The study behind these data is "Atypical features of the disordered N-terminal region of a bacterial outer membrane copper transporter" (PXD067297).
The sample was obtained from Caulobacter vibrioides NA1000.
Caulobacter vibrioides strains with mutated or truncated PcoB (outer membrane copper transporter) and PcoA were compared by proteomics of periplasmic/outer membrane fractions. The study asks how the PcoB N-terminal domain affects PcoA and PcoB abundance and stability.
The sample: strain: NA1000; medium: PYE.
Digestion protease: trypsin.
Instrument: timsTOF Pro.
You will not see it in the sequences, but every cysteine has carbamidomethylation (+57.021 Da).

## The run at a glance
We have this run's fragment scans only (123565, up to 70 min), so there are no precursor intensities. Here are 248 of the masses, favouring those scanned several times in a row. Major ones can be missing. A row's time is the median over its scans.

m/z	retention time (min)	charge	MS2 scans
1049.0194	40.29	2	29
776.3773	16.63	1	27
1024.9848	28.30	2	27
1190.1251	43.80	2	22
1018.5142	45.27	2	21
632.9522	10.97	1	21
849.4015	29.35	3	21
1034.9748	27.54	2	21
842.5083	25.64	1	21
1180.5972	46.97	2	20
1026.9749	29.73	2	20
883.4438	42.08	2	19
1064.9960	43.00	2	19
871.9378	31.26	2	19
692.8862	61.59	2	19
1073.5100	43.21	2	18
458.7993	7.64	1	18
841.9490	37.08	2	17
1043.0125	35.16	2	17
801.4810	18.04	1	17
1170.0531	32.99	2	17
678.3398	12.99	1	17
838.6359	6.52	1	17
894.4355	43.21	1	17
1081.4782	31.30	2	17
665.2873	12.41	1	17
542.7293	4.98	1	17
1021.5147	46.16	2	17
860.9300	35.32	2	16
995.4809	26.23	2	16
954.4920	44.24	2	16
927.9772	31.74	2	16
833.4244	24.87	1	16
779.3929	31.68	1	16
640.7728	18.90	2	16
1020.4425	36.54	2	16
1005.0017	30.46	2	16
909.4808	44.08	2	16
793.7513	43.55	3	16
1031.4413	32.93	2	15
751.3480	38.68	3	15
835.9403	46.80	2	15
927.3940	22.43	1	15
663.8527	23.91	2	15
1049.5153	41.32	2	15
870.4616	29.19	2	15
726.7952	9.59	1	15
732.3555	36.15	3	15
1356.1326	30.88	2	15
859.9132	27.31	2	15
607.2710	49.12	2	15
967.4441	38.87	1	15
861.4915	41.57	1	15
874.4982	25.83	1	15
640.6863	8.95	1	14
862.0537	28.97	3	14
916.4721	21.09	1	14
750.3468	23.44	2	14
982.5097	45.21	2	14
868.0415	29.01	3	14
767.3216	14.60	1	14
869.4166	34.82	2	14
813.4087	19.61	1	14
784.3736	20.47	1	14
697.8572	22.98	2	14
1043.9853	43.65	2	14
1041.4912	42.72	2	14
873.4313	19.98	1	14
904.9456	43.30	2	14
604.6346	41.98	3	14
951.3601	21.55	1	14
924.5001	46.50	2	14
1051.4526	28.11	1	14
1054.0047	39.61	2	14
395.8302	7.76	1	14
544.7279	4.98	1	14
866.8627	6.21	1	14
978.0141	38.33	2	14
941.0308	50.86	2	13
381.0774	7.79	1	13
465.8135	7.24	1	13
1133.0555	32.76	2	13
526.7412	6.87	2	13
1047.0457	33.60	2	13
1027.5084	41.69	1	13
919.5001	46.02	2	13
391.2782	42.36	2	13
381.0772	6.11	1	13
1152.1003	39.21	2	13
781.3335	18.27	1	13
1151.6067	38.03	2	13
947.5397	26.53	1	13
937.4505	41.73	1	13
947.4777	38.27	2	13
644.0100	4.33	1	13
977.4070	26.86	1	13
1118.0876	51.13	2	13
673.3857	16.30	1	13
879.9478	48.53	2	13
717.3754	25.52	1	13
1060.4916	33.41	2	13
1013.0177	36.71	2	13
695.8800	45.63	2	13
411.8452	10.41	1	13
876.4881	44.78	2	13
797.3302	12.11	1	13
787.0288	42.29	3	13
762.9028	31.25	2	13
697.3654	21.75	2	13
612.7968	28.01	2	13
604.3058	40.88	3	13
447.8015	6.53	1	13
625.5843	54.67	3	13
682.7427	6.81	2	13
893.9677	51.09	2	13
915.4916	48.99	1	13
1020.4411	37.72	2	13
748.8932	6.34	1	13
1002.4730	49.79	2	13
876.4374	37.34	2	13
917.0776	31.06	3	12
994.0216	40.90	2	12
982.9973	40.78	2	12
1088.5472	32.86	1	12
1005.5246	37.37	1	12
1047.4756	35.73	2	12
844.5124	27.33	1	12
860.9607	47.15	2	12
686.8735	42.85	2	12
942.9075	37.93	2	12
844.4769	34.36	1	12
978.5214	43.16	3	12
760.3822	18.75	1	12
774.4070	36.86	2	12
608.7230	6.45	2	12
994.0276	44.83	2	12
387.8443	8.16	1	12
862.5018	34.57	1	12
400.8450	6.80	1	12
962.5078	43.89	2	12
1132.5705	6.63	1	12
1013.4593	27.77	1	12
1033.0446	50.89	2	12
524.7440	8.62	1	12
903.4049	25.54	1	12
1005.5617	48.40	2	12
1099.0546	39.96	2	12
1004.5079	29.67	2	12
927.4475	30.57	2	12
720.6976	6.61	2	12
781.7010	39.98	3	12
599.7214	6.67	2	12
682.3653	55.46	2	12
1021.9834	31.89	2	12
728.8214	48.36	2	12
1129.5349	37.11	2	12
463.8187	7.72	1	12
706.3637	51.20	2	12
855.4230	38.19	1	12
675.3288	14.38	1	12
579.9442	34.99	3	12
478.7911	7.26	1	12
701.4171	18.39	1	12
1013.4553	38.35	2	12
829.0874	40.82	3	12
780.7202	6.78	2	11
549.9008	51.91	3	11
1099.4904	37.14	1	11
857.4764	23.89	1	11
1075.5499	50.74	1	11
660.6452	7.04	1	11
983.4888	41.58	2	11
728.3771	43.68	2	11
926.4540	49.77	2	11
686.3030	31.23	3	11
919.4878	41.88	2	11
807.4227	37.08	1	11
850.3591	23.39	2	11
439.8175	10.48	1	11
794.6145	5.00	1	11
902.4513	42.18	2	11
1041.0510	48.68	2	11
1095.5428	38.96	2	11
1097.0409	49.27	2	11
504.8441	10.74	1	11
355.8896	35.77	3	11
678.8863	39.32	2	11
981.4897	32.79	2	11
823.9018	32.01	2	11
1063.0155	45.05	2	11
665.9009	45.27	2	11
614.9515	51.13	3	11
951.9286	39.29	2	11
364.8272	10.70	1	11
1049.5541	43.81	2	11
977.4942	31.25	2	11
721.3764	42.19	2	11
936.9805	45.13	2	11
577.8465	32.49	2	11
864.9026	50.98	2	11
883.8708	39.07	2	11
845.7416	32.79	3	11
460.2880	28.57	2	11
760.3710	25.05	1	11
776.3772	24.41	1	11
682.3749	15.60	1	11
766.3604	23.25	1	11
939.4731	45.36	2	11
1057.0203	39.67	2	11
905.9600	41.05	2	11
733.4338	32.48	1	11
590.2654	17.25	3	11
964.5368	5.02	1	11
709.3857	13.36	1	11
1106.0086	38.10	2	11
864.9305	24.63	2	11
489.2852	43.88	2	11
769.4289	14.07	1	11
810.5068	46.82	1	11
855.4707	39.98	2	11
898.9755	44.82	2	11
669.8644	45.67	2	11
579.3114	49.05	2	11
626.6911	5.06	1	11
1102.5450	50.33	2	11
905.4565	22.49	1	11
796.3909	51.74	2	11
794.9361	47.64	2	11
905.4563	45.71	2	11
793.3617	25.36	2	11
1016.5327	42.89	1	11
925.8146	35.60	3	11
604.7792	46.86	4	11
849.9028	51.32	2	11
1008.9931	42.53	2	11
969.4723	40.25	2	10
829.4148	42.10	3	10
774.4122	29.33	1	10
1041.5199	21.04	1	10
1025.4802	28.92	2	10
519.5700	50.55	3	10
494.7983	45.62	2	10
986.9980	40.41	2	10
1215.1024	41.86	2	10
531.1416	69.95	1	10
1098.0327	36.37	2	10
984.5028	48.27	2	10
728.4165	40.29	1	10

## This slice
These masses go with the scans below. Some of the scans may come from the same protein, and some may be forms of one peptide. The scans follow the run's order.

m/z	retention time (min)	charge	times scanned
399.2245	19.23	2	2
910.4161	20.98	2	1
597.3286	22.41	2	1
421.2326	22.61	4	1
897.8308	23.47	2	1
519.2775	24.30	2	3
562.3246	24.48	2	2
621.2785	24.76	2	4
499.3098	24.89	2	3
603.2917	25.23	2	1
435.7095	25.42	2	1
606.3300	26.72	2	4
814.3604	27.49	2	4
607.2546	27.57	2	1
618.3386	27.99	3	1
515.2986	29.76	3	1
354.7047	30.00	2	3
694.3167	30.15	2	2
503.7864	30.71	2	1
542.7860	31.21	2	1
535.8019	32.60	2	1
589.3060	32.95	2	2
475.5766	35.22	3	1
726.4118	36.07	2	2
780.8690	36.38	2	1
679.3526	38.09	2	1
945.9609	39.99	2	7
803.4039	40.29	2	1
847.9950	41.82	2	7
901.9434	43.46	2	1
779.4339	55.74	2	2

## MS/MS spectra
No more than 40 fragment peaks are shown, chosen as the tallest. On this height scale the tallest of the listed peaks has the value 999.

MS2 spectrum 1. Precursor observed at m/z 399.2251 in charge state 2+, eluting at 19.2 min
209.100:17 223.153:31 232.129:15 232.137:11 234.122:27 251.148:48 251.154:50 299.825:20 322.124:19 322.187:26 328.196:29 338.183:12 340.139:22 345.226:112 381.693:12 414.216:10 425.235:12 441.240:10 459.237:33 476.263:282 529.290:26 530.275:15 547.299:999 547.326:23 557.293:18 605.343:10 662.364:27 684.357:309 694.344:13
Interpreted peaks: y2 at 232.14 | y3 at 345.23 | y4 at 476.26 | y5 at 547.30 | y6 at 684.36 | b2 at 251.15 | b3 at 322.19 | y3-17 at 328.20 | y4-17 at 459.24 | y5-17 at 530.28 | a2 at 223.15 | internal HA at 209.10 | internal HAM at 340.14
Match: LHAMIGR
Estimated probability: 99%

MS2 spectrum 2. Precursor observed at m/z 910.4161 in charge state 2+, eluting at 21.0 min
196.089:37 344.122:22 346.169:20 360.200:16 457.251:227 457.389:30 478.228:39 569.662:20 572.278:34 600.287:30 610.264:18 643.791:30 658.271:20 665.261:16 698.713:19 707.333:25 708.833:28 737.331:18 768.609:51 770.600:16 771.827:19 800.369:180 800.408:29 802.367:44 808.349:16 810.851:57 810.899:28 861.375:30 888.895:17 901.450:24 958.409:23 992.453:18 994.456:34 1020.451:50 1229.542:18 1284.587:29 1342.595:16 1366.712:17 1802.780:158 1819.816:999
Interpreted peaks: y3 at 360.20 | y4 at 457.25 | y5 at 572.28 | y7 at 800.37 | y9 at 994.46 | y13 at 1342.60 | b4 at 478.23 | b10 at 1020.45 | b7-18 at 737.33 | a10 at 992.45 | prec at 1819.82
Match: VTYNGGYAGHPMDPNAR
Estimated probability: 90%

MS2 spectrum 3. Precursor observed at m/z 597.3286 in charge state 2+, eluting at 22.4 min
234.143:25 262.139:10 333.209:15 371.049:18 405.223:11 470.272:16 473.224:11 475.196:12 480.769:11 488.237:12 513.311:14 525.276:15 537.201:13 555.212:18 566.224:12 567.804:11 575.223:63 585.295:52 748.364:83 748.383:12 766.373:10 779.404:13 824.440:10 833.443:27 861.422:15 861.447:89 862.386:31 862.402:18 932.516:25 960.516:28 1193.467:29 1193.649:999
Interpreted peaks: y2 at 234.14 | y3 at 333.21 | b4 at 470.27 | b5 at 585.30 | b6 at 748.36 | b7 at 861.45 | b8 at 960.52 | b8^2+ at 480.77 | a8 at 932.52 | prec at 1193.65
Match: RVVDDYIVSK
Estimated probability: 99%

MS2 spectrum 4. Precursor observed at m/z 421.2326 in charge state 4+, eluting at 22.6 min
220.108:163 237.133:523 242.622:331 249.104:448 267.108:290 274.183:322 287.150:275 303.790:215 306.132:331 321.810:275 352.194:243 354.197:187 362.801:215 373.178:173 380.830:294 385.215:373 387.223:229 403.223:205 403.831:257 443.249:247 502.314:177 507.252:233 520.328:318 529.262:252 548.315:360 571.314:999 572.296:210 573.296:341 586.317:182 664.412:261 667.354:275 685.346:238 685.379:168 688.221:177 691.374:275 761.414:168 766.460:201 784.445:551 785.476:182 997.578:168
Interpreted peaks: y2 at 274.18 | y3 at 403.22 | y5 at 571.31 | y6 at 685.35 | b2 at 237.13 | b5 at 572.30 | b6 at 685.38 | b7 at 784.45 | y3-18 at 385.22 | y6-18 at 667.35 | internal HTL at 352.19 | internal PHTLV at 548.32
Match: VHPHTLVVNNPAEVR
Estimated probability: 99%

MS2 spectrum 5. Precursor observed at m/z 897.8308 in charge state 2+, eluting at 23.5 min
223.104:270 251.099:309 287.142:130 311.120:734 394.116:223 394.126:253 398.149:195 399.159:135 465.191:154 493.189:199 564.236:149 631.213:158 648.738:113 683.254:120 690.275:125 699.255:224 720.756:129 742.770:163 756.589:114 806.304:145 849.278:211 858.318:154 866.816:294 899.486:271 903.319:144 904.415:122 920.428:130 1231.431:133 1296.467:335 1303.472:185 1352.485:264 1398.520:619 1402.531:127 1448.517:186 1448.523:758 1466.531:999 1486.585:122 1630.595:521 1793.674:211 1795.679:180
Interpreted peaks: y2 at 311.12 | y3 at 398.15 | y10 at 1231.43 | b3 at 394.13 | b4 at 493.19 | b5 at 564.24 | b11 at 1296.47 | b11^2+ at 648.74 | b12^2+ at 699.26 | b13^2+ at 742.77 | y6-18 at 683.25 | b13-18 at 1466.53 | a2 at 251.10
Match: DYDVAYHDDSDTSYE
Estimated probability: 80%

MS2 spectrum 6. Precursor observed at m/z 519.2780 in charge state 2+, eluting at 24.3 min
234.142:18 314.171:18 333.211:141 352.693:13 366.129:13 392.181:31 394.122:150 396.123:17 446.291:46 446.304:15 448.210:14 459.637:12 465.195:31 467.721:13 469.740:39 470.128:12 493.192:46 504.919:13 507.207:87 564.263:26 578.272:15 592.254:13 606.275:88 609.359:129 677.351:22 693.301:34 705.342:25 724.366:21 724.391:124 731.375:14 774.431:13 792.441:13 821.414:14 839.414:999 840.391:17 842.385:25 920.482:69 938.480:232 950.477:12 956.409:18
Against scan 3, this peptide measures about 156.10 Da lighter. Shared peaks include scan 3's y2 and y3. Moved by the same mass: scan 3's b4 to 314.17 (b3 here), b6 to 592.25 (b5 here), b7 to 705.34 (b6 here).
Interpreted peaks: y2 at 234.14 | y3 at 333.21 | y4 at 446.29 | y5 at 609.36 | y6 at 724.39 | y7 at 839.41 | y8 at 938.48 | y8^2+ at 469.74 | b3 at 314.17 | b5 at 592.25 | b6 at 705.34 | y7-18 at 821.41 | y8-18 at 920.48 | a5 at 564.26 | a6 at 677.35 | internal DYI at 392.18 | internal DDY at 394.12 | internal VDDY at 493.19 | internal DDYI at 507.21
Match: VVDDYIVSK
Estimated probability: 99%

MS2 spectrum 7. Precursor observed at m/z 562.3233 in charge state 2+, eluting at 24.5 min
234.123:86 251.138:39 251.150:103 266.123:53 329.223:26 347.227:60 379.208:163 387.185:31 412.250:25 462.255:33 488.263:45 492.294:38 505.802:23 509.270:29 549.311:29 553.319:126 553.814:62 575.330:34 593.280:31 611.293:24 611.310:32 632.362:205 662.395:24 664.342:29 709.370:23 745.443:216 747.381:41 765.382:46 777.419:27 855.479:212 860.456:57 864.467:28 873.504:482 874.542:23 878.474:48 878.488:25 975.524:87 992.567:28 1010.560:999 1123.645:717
Interpreted peaks: y3 at 347.23 | y4 at 462.26 | y5 at 575.33 | y6 at 632.36 | y7 at 745.44 | y8 at 873.50 | y9 at 1010.56 | b2 at 251.15 | b3 at 379.21 | b4 at 492.29 | b5 at 549.31 | b6 at 662.40 | b7 at 777.42 | b8 at 878.47 | y3-18 at 329.22 | y8-18 at 855.48 | y9-18 at 992.57 | b8-18 at 860.46 | prec-18^2+ at 553.32 | prec-17^2+ at 553.81 | prec at 1123.65 | internal HQ at 266.12 | internal GLDT at 387.19
Match: IHQLGLDTVK
Estimated probability: 99%

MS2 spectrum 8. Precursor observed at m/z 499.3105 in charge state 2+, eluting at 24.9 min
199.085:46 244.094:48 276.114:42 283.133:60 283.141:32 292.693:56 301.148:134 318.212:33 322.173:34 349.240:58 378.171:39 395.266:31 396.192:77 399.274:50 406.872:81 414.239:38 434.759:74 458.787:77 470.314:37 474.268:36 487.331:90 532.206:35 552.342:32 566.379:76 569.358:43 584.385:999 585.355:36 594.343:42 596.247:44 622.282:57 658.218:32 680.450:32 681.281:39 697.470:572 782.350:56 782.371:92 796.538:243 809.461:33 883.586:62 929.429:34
Interpreted peaks: y4 at 487.33 | y5 at 584.39 | y5^2+ at 292.69 | y6 at 697.47 | y6^2+ at 349.24 | y7 at 796.54 | y8 at 883.59 | b3 at 301.15 | b4 at 414.24 | y3-17 at 399.27 | y4-17 at 470.31 | y6-17 at 680.45 | b3-18 at 283.14 | internal LPAL at 395.27
Match: NSVLPALKR
Estimated probability: 99%

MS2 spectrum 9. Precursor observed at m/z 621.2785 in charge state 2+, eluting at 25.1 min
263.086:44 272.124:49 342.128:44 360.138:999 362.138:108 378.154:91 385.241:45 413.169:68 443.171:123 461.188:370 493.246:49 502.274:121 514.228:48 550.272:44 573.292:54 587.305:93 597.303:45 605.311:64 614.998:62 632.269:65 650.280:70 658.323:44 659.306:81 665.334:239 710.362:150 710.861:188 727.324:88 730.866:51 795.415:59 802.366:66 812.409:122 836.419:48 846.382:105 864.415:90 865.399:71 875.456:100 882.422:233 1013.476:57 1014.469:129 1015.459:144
Interpreted peaks: y2 at 263.09 | y3 at 360.14 | y4 at 461.19 | b8 at 882.42 | y3-18 at 342.13 | y4-18 at 443.17 | b3-17 at 362.14 | b6-18 at 650.28 | b8-18 at 864.42 | b8-17 at 865.40
Match: NYTTSTLTPDE
Estimated probability: 80%

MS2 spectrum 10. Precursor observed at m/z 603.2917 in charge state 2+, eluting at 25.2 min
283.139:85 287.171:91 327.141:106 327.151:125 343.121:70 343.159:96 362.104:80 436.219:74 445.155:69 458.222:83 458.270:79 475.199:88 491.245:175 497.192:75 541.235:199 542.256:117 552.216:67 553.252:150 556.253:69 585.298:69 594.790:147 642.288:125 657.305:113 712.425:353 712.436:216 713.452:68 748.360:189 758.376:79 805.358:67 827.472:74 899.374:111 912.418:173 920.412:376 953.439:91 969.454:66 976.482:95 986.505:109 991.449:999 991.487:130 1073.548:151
Interpreted peaks: y5 at 491.25 | y7 at 748.36 | y9 at 920.41 | y10 at 991.45 | b5 at 458.22 | y3-18 at 287.17 | prec-17^2+ at 594.79
Match: TIAGDWAGEASK
Estimated probability: 90%

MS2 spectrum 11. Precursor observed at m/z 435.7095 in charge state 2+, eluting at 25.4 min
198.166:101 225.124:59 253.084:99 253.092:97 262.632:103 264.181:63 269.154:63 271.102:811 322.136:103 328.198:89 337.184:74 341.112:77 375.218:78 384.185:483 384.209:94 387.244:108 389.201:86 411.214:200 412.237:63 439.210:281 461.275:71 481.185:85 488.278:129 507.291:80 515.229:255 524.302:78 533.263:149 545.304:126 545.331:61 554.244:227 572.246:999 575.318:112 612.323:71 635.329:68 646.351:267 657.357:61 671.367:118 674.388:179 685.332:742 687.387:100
Interpreted peaks: y2 at 271.10 | y3 at 384.19 | y4 at 515.23 | y5 at 572.25 | y6 at 685.33 | y2-18 at 253.09 | y5-18 at 554.24 | internal GMLH at 439.21
Match: GQIGMLHD
Estimated probability: 99%

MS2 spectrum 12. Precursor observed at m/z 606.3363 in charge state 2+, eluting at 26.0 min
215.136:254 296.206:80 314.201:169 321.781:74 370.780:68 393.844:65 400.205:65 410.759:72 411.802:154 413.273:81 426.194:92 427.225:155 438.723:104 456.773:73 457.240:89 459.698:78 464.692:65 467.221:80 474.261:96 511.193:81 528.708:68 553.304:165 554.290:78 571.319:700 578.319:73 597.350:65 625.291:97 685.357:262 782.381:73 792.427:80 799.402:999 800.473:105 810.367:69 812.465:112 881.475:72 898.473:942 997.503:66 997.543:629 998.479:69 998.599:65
Relative to scan 4, this peptide measures about 470.24 Da lighter. Shared peaks include scan 4's y5 and y6. Moved by the same mass: scan 4's b6 to 215.14 (b2 here), b7 to 314.20 (b3 here).
Interpreted peaks: y4 at 474.26 | y5 at 571.32 | y6 at 685.36 | y7 at 799.40 | y7^2+ at 400.21 | y8 at 898.47 | y9 at 997.54 | b2 at 215.14 | b3 at 314.20 | b4 at 413.27 | y4-17 at 457.24 | y5-18 at 553.30 | y5-17 at 554.29 | y7-17 at 782.38 | b8-17 at 792.43 | internal VVNN at 427.23
Match: TLVVNNPAEVR
Estimated probability: 99%

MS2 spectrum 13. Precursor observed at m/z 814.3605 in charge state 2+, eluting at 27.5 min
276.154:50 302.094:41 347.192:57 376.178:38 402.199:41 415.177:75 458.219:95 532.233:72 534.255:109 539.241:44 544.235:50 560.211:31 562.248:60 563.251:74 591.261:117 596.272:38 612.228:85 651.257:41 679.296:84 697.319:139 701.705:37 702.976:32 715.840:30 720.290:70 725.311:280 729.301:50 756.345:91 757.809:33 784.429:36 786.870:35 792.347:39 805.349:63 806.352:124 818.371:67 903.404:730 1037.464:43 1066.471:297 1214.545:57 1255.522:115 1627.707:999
Interpreted peaks: y2 at 276.15 | y3 at 347.19 | y5 at 591.26 | y7 at 806.35 | y8 at 903.40 | y9 at 1066.47 | y12^2+ at 729.30 | y13^2+ at 757.81 | b4 at 415.18 | b5 at 562.25 | b6 at 725.31 | b9 at 1037.46 | y4-18 at 458.22 | y12-18^2+ at 720.29 | b5-18 at 544.24 | a5 at 534.26 | a6 at 697.32 | prec-18^2+ at 805.35 | prec at 1627.71
Match: LGEDFYPNTDEAKE
Estimated probability: 99%

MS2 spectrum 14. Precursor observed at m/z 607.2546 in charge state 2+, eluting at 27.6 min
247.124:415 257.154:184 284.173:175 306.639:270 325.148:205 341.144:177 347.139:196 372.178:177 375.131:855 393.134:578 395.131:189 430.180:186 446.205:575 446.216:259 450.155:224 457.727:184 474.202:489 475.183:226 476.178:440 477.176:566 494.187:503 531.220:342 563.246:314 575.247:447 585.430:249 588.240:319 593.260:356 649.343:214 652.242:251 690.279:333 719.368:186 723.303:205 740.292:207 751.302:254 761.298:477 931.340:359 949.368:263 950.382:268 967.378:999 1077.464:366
Interpreted peaks: y2 at 247.12 | b4 at 375.13 | b5 at 474.20 | b6 at 588.24 | b7 at 751.30 | b9 at 967.38 | b9-18 at 949.37 | a4 at 347.14 | a5 at 446.21 | a7 at 723.30 | internal NYDT at 494.19
Match: GMDAVNYDTVE
Estimated probability: 99%

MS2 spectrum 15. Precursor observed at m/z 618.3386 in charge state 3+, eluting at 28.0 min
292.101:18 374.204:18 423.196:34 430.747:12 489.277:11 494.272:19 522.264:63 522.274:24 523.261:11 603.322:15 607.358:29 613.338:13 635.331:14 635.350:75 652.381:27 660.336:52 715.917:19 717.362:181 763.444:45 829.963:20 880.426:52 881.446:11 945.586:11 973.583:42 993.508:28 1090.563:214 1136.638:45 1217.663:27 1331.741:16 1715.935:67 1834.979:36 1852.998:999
Interpreted peaks: y5 at 489.28 | y7 at 603.32 | y8 at 660.34 | y9 at 717.36 | y10 at 880.43 | y11 at 993.51 | y12 at 1090.56 | y14 at 1331.74 | y15^2+ at 715.92 | y17^2+ at 829.96 | y18 at 1715.94 | b4 at 423.20 | b5 at 522.26 | b6 at 635.35 | b7 at 763.44 | b8^2+ at 430.75 | b9 at 973.58 | b10 at 1136.64 | b3-18 at 292.10 | a5 at 494.27 | a6 at 607.36 | a9 at 945.59 | prec at 1853.00 | internal PLY at 374.20
Match: HGDIVLKPLYGGGGSGVAR
Estimated probability: 99%

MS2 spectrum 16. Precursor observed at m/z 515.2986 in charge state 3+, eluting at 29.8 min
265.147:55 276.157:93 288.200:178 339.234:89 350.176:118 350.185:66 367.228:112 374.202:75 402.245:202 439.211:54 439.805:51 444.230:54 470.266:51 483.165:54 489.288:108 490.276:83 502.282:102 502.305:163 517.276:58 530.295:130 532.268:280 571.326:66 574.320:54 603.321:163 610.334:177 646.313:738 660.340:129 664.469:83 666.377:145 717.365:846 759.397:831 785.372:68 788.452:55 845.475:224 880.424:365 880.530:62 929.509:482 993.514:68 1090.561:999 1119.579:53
Relative to scan 15, this peptide measures about 309.12 Da lighter. Recurring here: that scan's y7, y8, y9, y10, y11 and y12. Moved by the same mass: scan 15's b9 to 664.47 (b6 here).
Interpreted peaks: y4 at 402.25 | y7 at 603.32 | y8 at 660.34 | y9 at 717.37 | y10 at 880.42 | y11 at 993.51 | y12 at 1090.56 | y14^2+ at 666.38 | b6 at 664.47 | y9-18^2+ at 350.18 | internal KPLY at 502.31
Match: IVLKPLYGGGGSGVAR
Estimated probability: 99%

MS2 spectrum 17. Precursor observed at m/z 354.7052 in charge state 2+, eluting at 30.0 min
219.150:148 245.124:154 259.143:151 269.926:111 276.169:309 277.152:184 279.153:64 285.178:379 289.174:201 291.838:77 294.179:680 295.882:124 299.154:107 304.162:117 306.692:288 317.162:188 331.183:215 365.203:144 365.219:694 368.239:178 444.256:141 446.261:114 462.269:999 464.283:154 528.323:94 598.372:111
Interpreted peaks: no ion series assigned
Match: not identified

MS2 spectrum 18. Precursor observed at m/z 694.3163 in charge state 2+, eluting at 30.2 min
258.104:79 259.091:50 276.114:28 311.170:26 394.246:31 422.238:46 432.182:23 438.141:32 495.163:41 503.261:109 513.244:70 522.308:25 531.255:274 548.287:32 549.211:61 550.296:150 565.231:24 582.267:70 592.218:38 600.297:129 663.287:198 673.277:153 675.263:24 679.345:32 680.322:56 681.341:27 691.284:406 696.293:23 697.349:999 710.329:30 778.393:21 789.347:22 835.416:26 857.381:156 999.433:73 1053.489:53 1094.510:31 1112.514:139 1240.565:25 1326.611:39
Interpreted peaks: no ion series assigned
Match: not identified

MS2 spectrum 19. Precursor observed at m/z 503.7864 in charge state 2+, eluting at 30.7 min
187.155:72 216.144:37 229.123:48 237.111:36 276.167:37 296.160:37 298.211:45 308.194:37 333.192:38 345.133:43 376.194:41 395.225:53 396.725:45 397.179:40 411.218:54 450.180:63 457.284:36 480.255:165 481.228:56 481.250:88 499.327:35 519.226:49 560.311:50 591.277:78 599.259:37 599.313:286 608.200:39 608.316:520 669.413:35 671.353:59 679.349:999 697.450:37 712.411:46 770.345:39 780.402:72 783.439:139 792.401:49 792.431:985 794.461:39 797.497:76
Interpreted peaks: y4 at 480.26 | y5 at 608.32 | y6 at 679.35 | y7 at 792.43 | y7^2+ at 396.73 | y3-17 at 376.19 | y5-17 at 591.28 | internal LLA at 298.21
Match: TLLAQSFAR
Estimated probability: 99%

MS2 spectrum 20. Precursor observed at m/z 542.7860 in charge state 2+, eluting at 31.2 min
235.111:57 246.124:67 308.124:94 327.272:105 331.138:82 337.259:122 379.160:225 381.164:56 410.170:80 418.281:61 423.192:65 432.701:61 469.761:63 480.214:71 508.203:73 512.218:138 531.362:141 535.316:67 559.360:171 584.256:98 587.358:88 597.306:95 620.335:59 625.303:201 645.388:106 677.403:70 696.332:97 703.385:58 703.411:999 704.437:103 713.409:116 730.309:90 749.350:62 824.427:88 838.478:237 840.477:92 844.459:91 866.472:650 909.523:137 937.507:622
Interpreted peaks: y7 at 730.31 | b5 at 559.36 | b7 at 703.41 | b8 at 866.47 | b9 at 937.51 | y5-18 at 508.20 | b3-18 at 337.26 | a3 at 327.27 | a5 at 531.36 | a8 at 838.48 | internal SGY at 308.12 | internal SGYA at 379.16
Match: KIIGFSGYAE
Estimated probability: 99%

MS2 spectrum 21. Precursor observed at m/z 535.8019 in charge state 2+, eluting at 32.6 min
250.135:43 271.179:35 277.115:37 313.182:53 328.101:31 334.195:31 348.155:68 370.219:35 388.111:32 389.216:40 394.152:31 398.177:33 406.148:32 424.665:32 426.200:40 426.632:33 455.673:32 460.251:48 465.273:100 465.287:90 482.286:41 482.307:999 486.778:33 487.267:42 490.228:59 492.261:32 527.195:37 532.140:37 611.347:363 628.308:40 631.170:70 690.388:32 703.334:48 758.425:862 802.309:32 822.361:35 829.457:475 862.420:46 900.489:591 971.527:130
Interpreted peaks: y4 at 482.31 | y5 at 611.35 | y6 at 758.43 | y7 at 829.46 | y8 at 900.49 | y9 at 971.53 | b4 at 313.18 | b5 at 460.25 | y2-17 at 271.18 | y4-17 at 465.29 | internal FE at 277.12 | internal AFE at 348.16
Match: VAAAFEPPLR
Estimated probability: 99%

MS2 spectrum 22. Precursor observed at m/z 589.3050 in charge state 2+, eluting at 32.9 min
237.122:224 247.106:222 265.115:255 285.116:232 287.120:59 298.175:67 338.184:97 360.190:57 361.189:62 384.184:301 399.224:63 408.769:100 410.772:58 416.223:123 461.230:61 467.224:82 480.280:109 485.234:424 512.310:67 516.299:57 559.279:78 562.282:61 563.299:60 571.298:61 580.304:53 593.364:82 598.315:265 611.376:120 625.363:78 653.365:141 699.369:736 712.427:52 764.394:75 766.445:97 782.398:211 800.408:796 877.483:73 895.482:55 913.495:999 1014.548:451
Interpreted peaks: y2 at 285.12 | y3 at 384.18 | y4 at 485.23 | y5 at 598.32 | y6 at 699.37 | y7 at 800.41 | y8 at 913.50 | y9 at 1014.55 | b2 at 265.12 | b5 at 580.30 | y4-18 at 467.22 | y7-18 at 782.40 | y8-18 at 895.48 | b2-18 at 247.11 | b3-18 at 360.19 | b4-18 at 461.23 | b5-18 at 562.28 | a2 at 237.12
Match: YTLTTLTVHE
Estimated probability: 99%

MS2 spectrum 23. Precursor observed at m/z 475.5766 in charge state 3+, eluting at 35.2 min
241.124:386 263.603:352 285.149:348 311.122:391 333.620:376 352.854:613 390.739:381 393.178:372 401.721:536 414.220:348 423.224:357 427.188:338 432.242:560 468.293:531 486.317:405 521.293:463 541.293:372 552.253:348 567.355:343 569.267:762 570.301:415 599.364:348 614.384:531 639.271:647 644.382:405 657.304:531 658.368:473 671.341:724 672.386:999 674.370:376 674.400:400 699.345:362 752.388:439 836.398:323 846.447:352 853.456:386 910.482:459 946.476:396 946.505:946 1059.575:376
Interpreted peaks: y7^2+ at 423.22 | y8 at 946.51 | y9 at 1059.58 | y7-18^2+ at 414.22 | y9-18^2+ at 521.29
Match: MAYITATHFLEK
Estimated probability: 45%

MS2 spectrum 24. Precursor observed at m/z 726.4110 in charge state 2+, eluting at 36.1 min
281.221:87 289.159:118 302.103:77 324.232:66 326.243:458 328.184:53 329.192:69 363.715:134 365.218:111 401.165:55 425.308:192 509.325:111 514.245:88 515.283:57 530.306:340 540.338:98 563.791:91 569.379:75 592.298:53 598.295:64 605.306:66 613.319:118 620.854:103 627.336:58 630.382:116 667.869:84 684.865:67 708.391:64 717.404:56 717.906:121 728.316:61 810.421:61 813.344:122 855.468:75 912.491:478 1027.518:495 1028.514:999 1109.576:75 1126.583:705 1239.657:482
Interpreted peaks: y2 at 289.16 | y5 at 530.31 | y7^2+ at 363.72 | y8 at 855.47 | y9 at 912.49 | y10 at 1027.52 | y11 at 1126.58 | y11^2+ at 563.79 | y12 at 1239.66 | b3 at 326.24 | b4 at 425.31 | b5 at 540.34 | y11-17 at 1109.58 | y13-18^2+ at 667.87 | b7-18 at 708.39 | prec-18^2+ at 717.40 | prec-17^2+ at 717.91 | internal LVD at 328.18 | internal VDGE at 401.17
Match: VLLVDGEPVGAINR
Estimated probability: 99%

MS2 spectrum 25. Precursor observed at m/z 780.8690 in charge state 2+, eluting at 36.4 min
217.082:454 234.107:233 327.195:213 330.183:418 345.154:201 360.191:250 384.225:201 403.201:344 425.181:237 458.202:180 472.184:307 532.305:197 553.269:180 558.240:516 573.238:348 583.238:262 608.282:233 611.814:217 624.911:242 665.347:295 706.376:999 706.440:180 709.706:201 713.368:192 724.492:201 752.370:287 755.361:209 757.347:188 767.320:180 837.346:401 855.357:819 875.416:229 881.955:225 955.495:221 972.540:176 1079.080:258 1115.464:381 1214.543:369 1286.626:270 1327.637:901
Interpreted peaks: y2 at 234.11 | y6 at 706.38 | b6 at 583.24 | b10 at 855.36 | b12 at 1115.46 | b13 at 1214.54 | b14 at 1327.64 | y2-17 at 217.08 | b10-18 at 837.35 | internal PYV at 360.19
Match: FTYGGGGSGAPYVLSQ
Estimated probability: 85%

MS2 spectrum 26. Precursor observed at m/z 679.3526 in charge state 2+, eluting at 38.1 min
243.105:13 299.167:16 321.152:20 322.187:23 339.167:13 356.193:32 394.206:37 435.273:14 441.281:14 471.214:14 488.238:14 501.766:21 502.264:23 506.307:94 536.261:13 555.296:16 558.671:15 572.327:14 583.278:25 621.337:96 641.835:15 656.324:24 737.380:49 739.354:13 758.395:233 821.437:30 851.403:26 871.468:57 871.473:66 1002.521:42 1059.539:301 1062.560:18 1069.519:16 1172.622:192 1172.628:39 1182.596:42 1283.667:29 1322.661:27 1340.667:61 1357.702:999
Against scan 11, the neutral mass is about 487.29 Da heavier. Shifted by that mass: that scan's y2 to 758.40 (y6 here), y3 to 871.47 (y7 here), y4 to 1002.52 (y8 here), y5 to 1059.54 (y9 here), y6 to 1172.62 (y10 here).
Interpreted peaks: y2 at 322.19 | y3 at 435.27 | y4 at 506.31 | y5 at 621.34 | y6 at 758.40 | y7 at 871.47 | y8 at 1002.52 | y8^2+ at 501.77 | y9 at 1059.54 | y10 at 1172.62 | b3 at 299.17 | b4 at 356.19 | b7 at 737.38 | y11-17 at 1283.67 | y11-18^2+ at 641.84 | b4-17 at 339.17 | prec at 1357.70 | y8^2+ isotope at 502.26
Match: GQIGMLHDALFR
Estimated probability: 99%

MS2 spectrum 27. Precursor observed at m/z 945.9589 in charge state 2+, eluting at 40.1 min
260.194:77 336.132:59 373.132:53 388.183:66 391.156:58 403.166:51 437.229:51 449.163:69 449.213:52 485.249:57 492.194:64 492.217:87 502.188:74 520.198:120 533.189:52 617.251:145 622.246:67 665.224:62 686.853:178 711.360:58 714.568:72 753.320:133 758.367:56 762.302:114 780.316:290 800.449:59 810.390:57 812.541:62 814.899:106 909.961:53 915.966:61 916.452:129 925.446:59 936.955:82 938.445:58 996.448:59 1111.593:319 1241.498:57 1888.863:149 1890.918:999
Interpreted peaks: y2 at 260.19 | y11 at 1111.59 | b4 at 391.16 | b5 at 520.20 | b6 at 617.25 | b7 at 780.32 | b5-18 at 502.19 | b7-18 at 762.30 | prec-18^2+ at 936.96 | internal GADE at 373.13
Match: FGADEPYPPLEDSAAALK
Estimated probability: 90%

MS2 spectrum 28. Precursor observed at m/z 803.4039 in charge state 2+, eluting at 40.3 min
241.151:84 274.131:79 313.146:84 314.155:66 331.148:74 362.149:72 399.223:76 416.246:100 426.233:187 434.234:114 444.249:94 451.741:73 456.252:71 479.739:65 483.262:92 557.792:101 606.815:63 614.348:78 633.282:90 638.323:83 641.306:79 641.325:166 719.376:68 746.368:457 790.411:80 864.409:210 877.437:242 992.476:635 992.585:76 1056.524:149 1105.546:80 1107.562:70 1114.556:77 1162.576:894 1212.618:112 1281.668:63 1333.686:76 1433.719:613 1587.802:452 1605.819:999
Interpreted peaks: y3 at 434.23 | y7 at 790.41 | y8 at 877.44 | y9 at 992.48 | y10 at 1105.55 | y11 at 1162.58 | y12^2+ at 638.32 | y14 at 1433.72 | b5 at 444.25 | b7 at 614.35 | b4-18 at 313.15 | b5-18 at 426.23 | b6-18 at 483.26 | a5 at 416.25 | internal LGID at 399.22
Match: TATGLGIDSGDLAWTK
Estimated probability: 99%

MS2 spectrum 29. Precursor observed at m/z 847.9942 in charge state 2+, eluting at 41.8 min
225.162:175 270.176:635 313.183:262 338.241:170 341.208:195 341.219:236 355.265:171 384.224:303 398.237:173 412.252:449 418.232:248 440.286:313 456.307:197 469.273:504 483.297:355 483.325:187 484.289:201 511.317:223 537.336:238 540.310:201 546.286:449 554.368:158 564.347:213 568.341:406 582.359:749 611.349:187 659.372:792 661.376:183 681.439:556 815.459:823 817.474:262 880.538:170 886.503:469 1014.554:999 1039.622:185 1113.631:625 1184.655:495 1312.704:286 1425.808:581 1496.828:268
Interpreted peaks: y11 at 1113.63 | y12 at 1184.66 | b4 at 398.24 | b5 at 511.32 | b6 at 582.36 | b6-18 at 564.35 | a5 at 483.33
Match: VQAVLAALDAVEGLGLR
Estimated probability: 25%

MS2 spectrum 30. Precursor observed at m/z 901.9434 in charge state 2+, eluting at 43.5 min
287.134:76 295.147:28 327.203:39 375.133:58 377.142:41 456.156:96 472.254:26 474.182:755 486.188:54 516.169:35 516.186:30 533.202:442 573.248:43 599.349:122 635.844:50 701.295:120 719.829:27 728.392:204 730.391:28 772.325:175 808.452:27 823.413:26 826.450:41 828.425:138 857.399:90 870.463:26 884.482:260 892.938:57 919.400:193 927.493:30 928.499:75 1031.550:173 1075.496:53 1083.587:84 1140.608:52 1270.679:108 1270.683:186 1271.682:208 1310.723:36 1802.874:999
Interpreted peaks: y5 at 599.35 | y6 at 728.39 | y8 at 884.48 | y9 at 1031.55 | y12 at 1270.68 | y12^2+ at 635.84 | b3 at 287.13 | b5 at 533.20 | b7 at 701.30 | b8 at 772.33 | b9 at 919.40 | b11 at 1075.50 | b5-17 at 516.17 | prec-18^2+ at 892.94 | prec at 1802.87 | internal QMD at 375.13
Match: TGQMDPAAFGVEPVLDR
Estimated probability: 90%

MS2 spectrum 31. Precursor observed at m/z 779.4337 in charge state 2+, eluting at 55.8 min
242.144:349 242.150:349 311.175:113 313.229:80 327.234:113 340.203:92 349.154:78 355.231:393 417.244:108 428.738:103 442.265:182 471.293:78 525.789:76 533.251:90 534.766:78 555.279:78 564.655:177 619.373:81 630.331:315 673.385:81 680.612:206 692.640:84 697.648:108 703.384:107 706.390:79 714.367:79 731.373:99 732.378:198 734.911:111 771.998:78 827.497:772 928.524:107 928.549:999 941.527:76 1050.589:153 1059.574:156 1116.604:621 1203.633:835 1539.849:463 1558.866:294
Interpreted peaks: y3 at 417.24 | y7 at 827.50 | y8 at 928.55 | y9 at 1059.57 | y10 at 1116.60 | y11 at 1203.63 | b3 at 242.15 | b4 at 355.23 | b5 at 442.27 | b7 at 630.33 | b8 at 731.37 | b10 at 941.53 | y13-18^2+ at 706.39 | y14-18^2+ at 734.91 | a8 at 703.38
Match: AGLLSGMTPLTVLER
Estimated probability: 99%

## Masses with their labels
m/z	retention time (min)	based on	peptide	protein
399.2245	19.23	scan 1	LHAMIGR	gshB
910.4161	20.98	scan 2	VTYNGGYAGHPMDPNAR	YceI-like domain protein (A0A0H3CB88)
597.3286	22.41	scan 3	RVVDDYIVSK	Conserved hypothetical cytosolic protein (A0A0H3C6K4)
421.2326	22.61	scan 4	VHPHTLVVNNPAEVR	gshB
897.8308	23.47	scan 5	DYDVAYHDDSDTSYE (uncertain)	Nucleotidyltransferase family protein (A0A0H3CBB4), if the peptide is right
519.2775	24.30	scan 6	VVDDYIVSK	Conserved hypothetical cytosolic protein (A0A0H3C6K4)
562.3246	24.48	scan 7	IHQLGLDTVK	Conserved hypothetical cytosolic protein (A0A0H3C6K4)
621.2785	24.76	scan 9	NYTTSTLTPDE (uncertain)	Conserved hypothetical cytosolic protein (A0A0H3C6K4), if the peptide is right
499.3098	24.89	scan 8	NSVLPALKR	Conserved hypothetical cytosolic protein (A0A0H3C6K4)
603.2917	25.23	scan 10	TIAGDWAGEASK	Conserved hypothetical cytosolic protein (A0A0H3C6K4)
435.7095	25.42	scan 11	GQIGMLHD	Conserved hypothetical cytosolic protein (A0A0H3C6K4)
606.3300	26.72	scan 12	TLVVNNPAEVR	gshB
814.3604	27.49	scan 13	LGEDFYPNTDEAKE	Conserved hypothetical cytosolic protein (A0A0H3C6K4)
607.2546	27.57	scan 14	GMDAVNYDTVE	Conserved hypothetical cytosolic protein (A0A0H3C6K4)
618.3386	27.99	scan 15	HGDIVLKPLYGGGGSGVAR	gshB
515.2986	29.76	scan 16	IVLKPLYGGGGSGVAR	gshB
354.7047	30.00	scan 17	unlabelled	-
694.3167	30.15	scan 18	unlabelled	-
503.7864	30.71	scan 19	TLLAQSFAR	MoxR-like ATPase (A0A0H3C7C5)
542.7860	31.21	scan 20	KIIGFSGYAE	Conserved hypothetical cytosolic protein (A0A0H3C6K4)
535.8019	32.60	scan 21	VAAAFEPPLR	Nucleotidyltransferase family protein (A0A0H3CBB4)
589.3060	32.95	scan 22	YTLTTLTVHE	Conserved hypothetical cytosolic protein (A0A0H3C6K4)
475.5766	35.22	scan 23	MAYITATHFLEK (only a guess)	gshB, if the peptide is right
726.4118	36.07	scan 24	VLLVDGEPVGAINR	gshB
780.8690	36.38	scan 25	FTYGGGGSGAPYVLSQ	Conserved hypothetical cytosolic protein (A0A0H3C6K4)
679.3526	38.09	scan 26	GQIGMLHDALFR	Conserved hypothetical cytosolic protein (A0A0H3C6K4)
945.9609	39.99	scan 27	FGADEPYPPLEDSAAALK	Nucleotidyltransferase family protein (A0A0H3CBB4)
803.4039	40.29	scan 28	TATGLGIDSGDLAWTK	Conserved hypothetical cytosolic protein (A0A0H3C6K4)
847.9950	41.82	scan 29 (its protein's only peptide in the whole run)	VQAVLAALDAVEGLGLR (only a guess)	Glycosidase (A0A258D4H0), if the peptide is right (rests on one peptide)
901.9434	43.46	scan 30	TGQMDPAAFGVEPVLDR	MoxR-like ATPase (A0A0H3C7C5)
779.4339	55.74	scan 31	AGLLSGMTPLTVLER	Conserved hypothetical cytosolic protein (A0A0H3C6K4)

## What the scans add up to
- Scans 1, 4, 12, 15, 16 and 24: 6 peptides of Glutathione synthetase (gshB, Q9ABS9). These scans cover residues 107-121, 155-173, 187-193 and 212-225 of its 317 residues. Scan 23 may belong here too.
- Scans 3, 6, 7, 8, 10, 11, 13, 14, 20, 22, 25, 26, 28 and 31: 14 peptides of Conserved hypothetical cytosolic protein (CCNA_01139, A0A0H3C6K4). These scans cover residues 54-69, 104-114, 127-142, 234-245, 249-257, 302-311, 338-351, 424-433, 456-465, 487-498 and 580-603 of its 607 residues. Scan 9 may belong here too.
- Scans 19 and 30: 2 peptides of MoxR-like ATPase (CCNA_00601, A0A0H3C7C5). These scans cover residues 57-65 and 198-214 of its 323 residues.
- Scans 21 and 27: 2 peptides of Nucleotidyltransferase family protein (CCNA_03330, A0A0H3CBB4). These scans cover residues 83-92 and 111-128 of its 194 residues. Scan 5 may belong here too.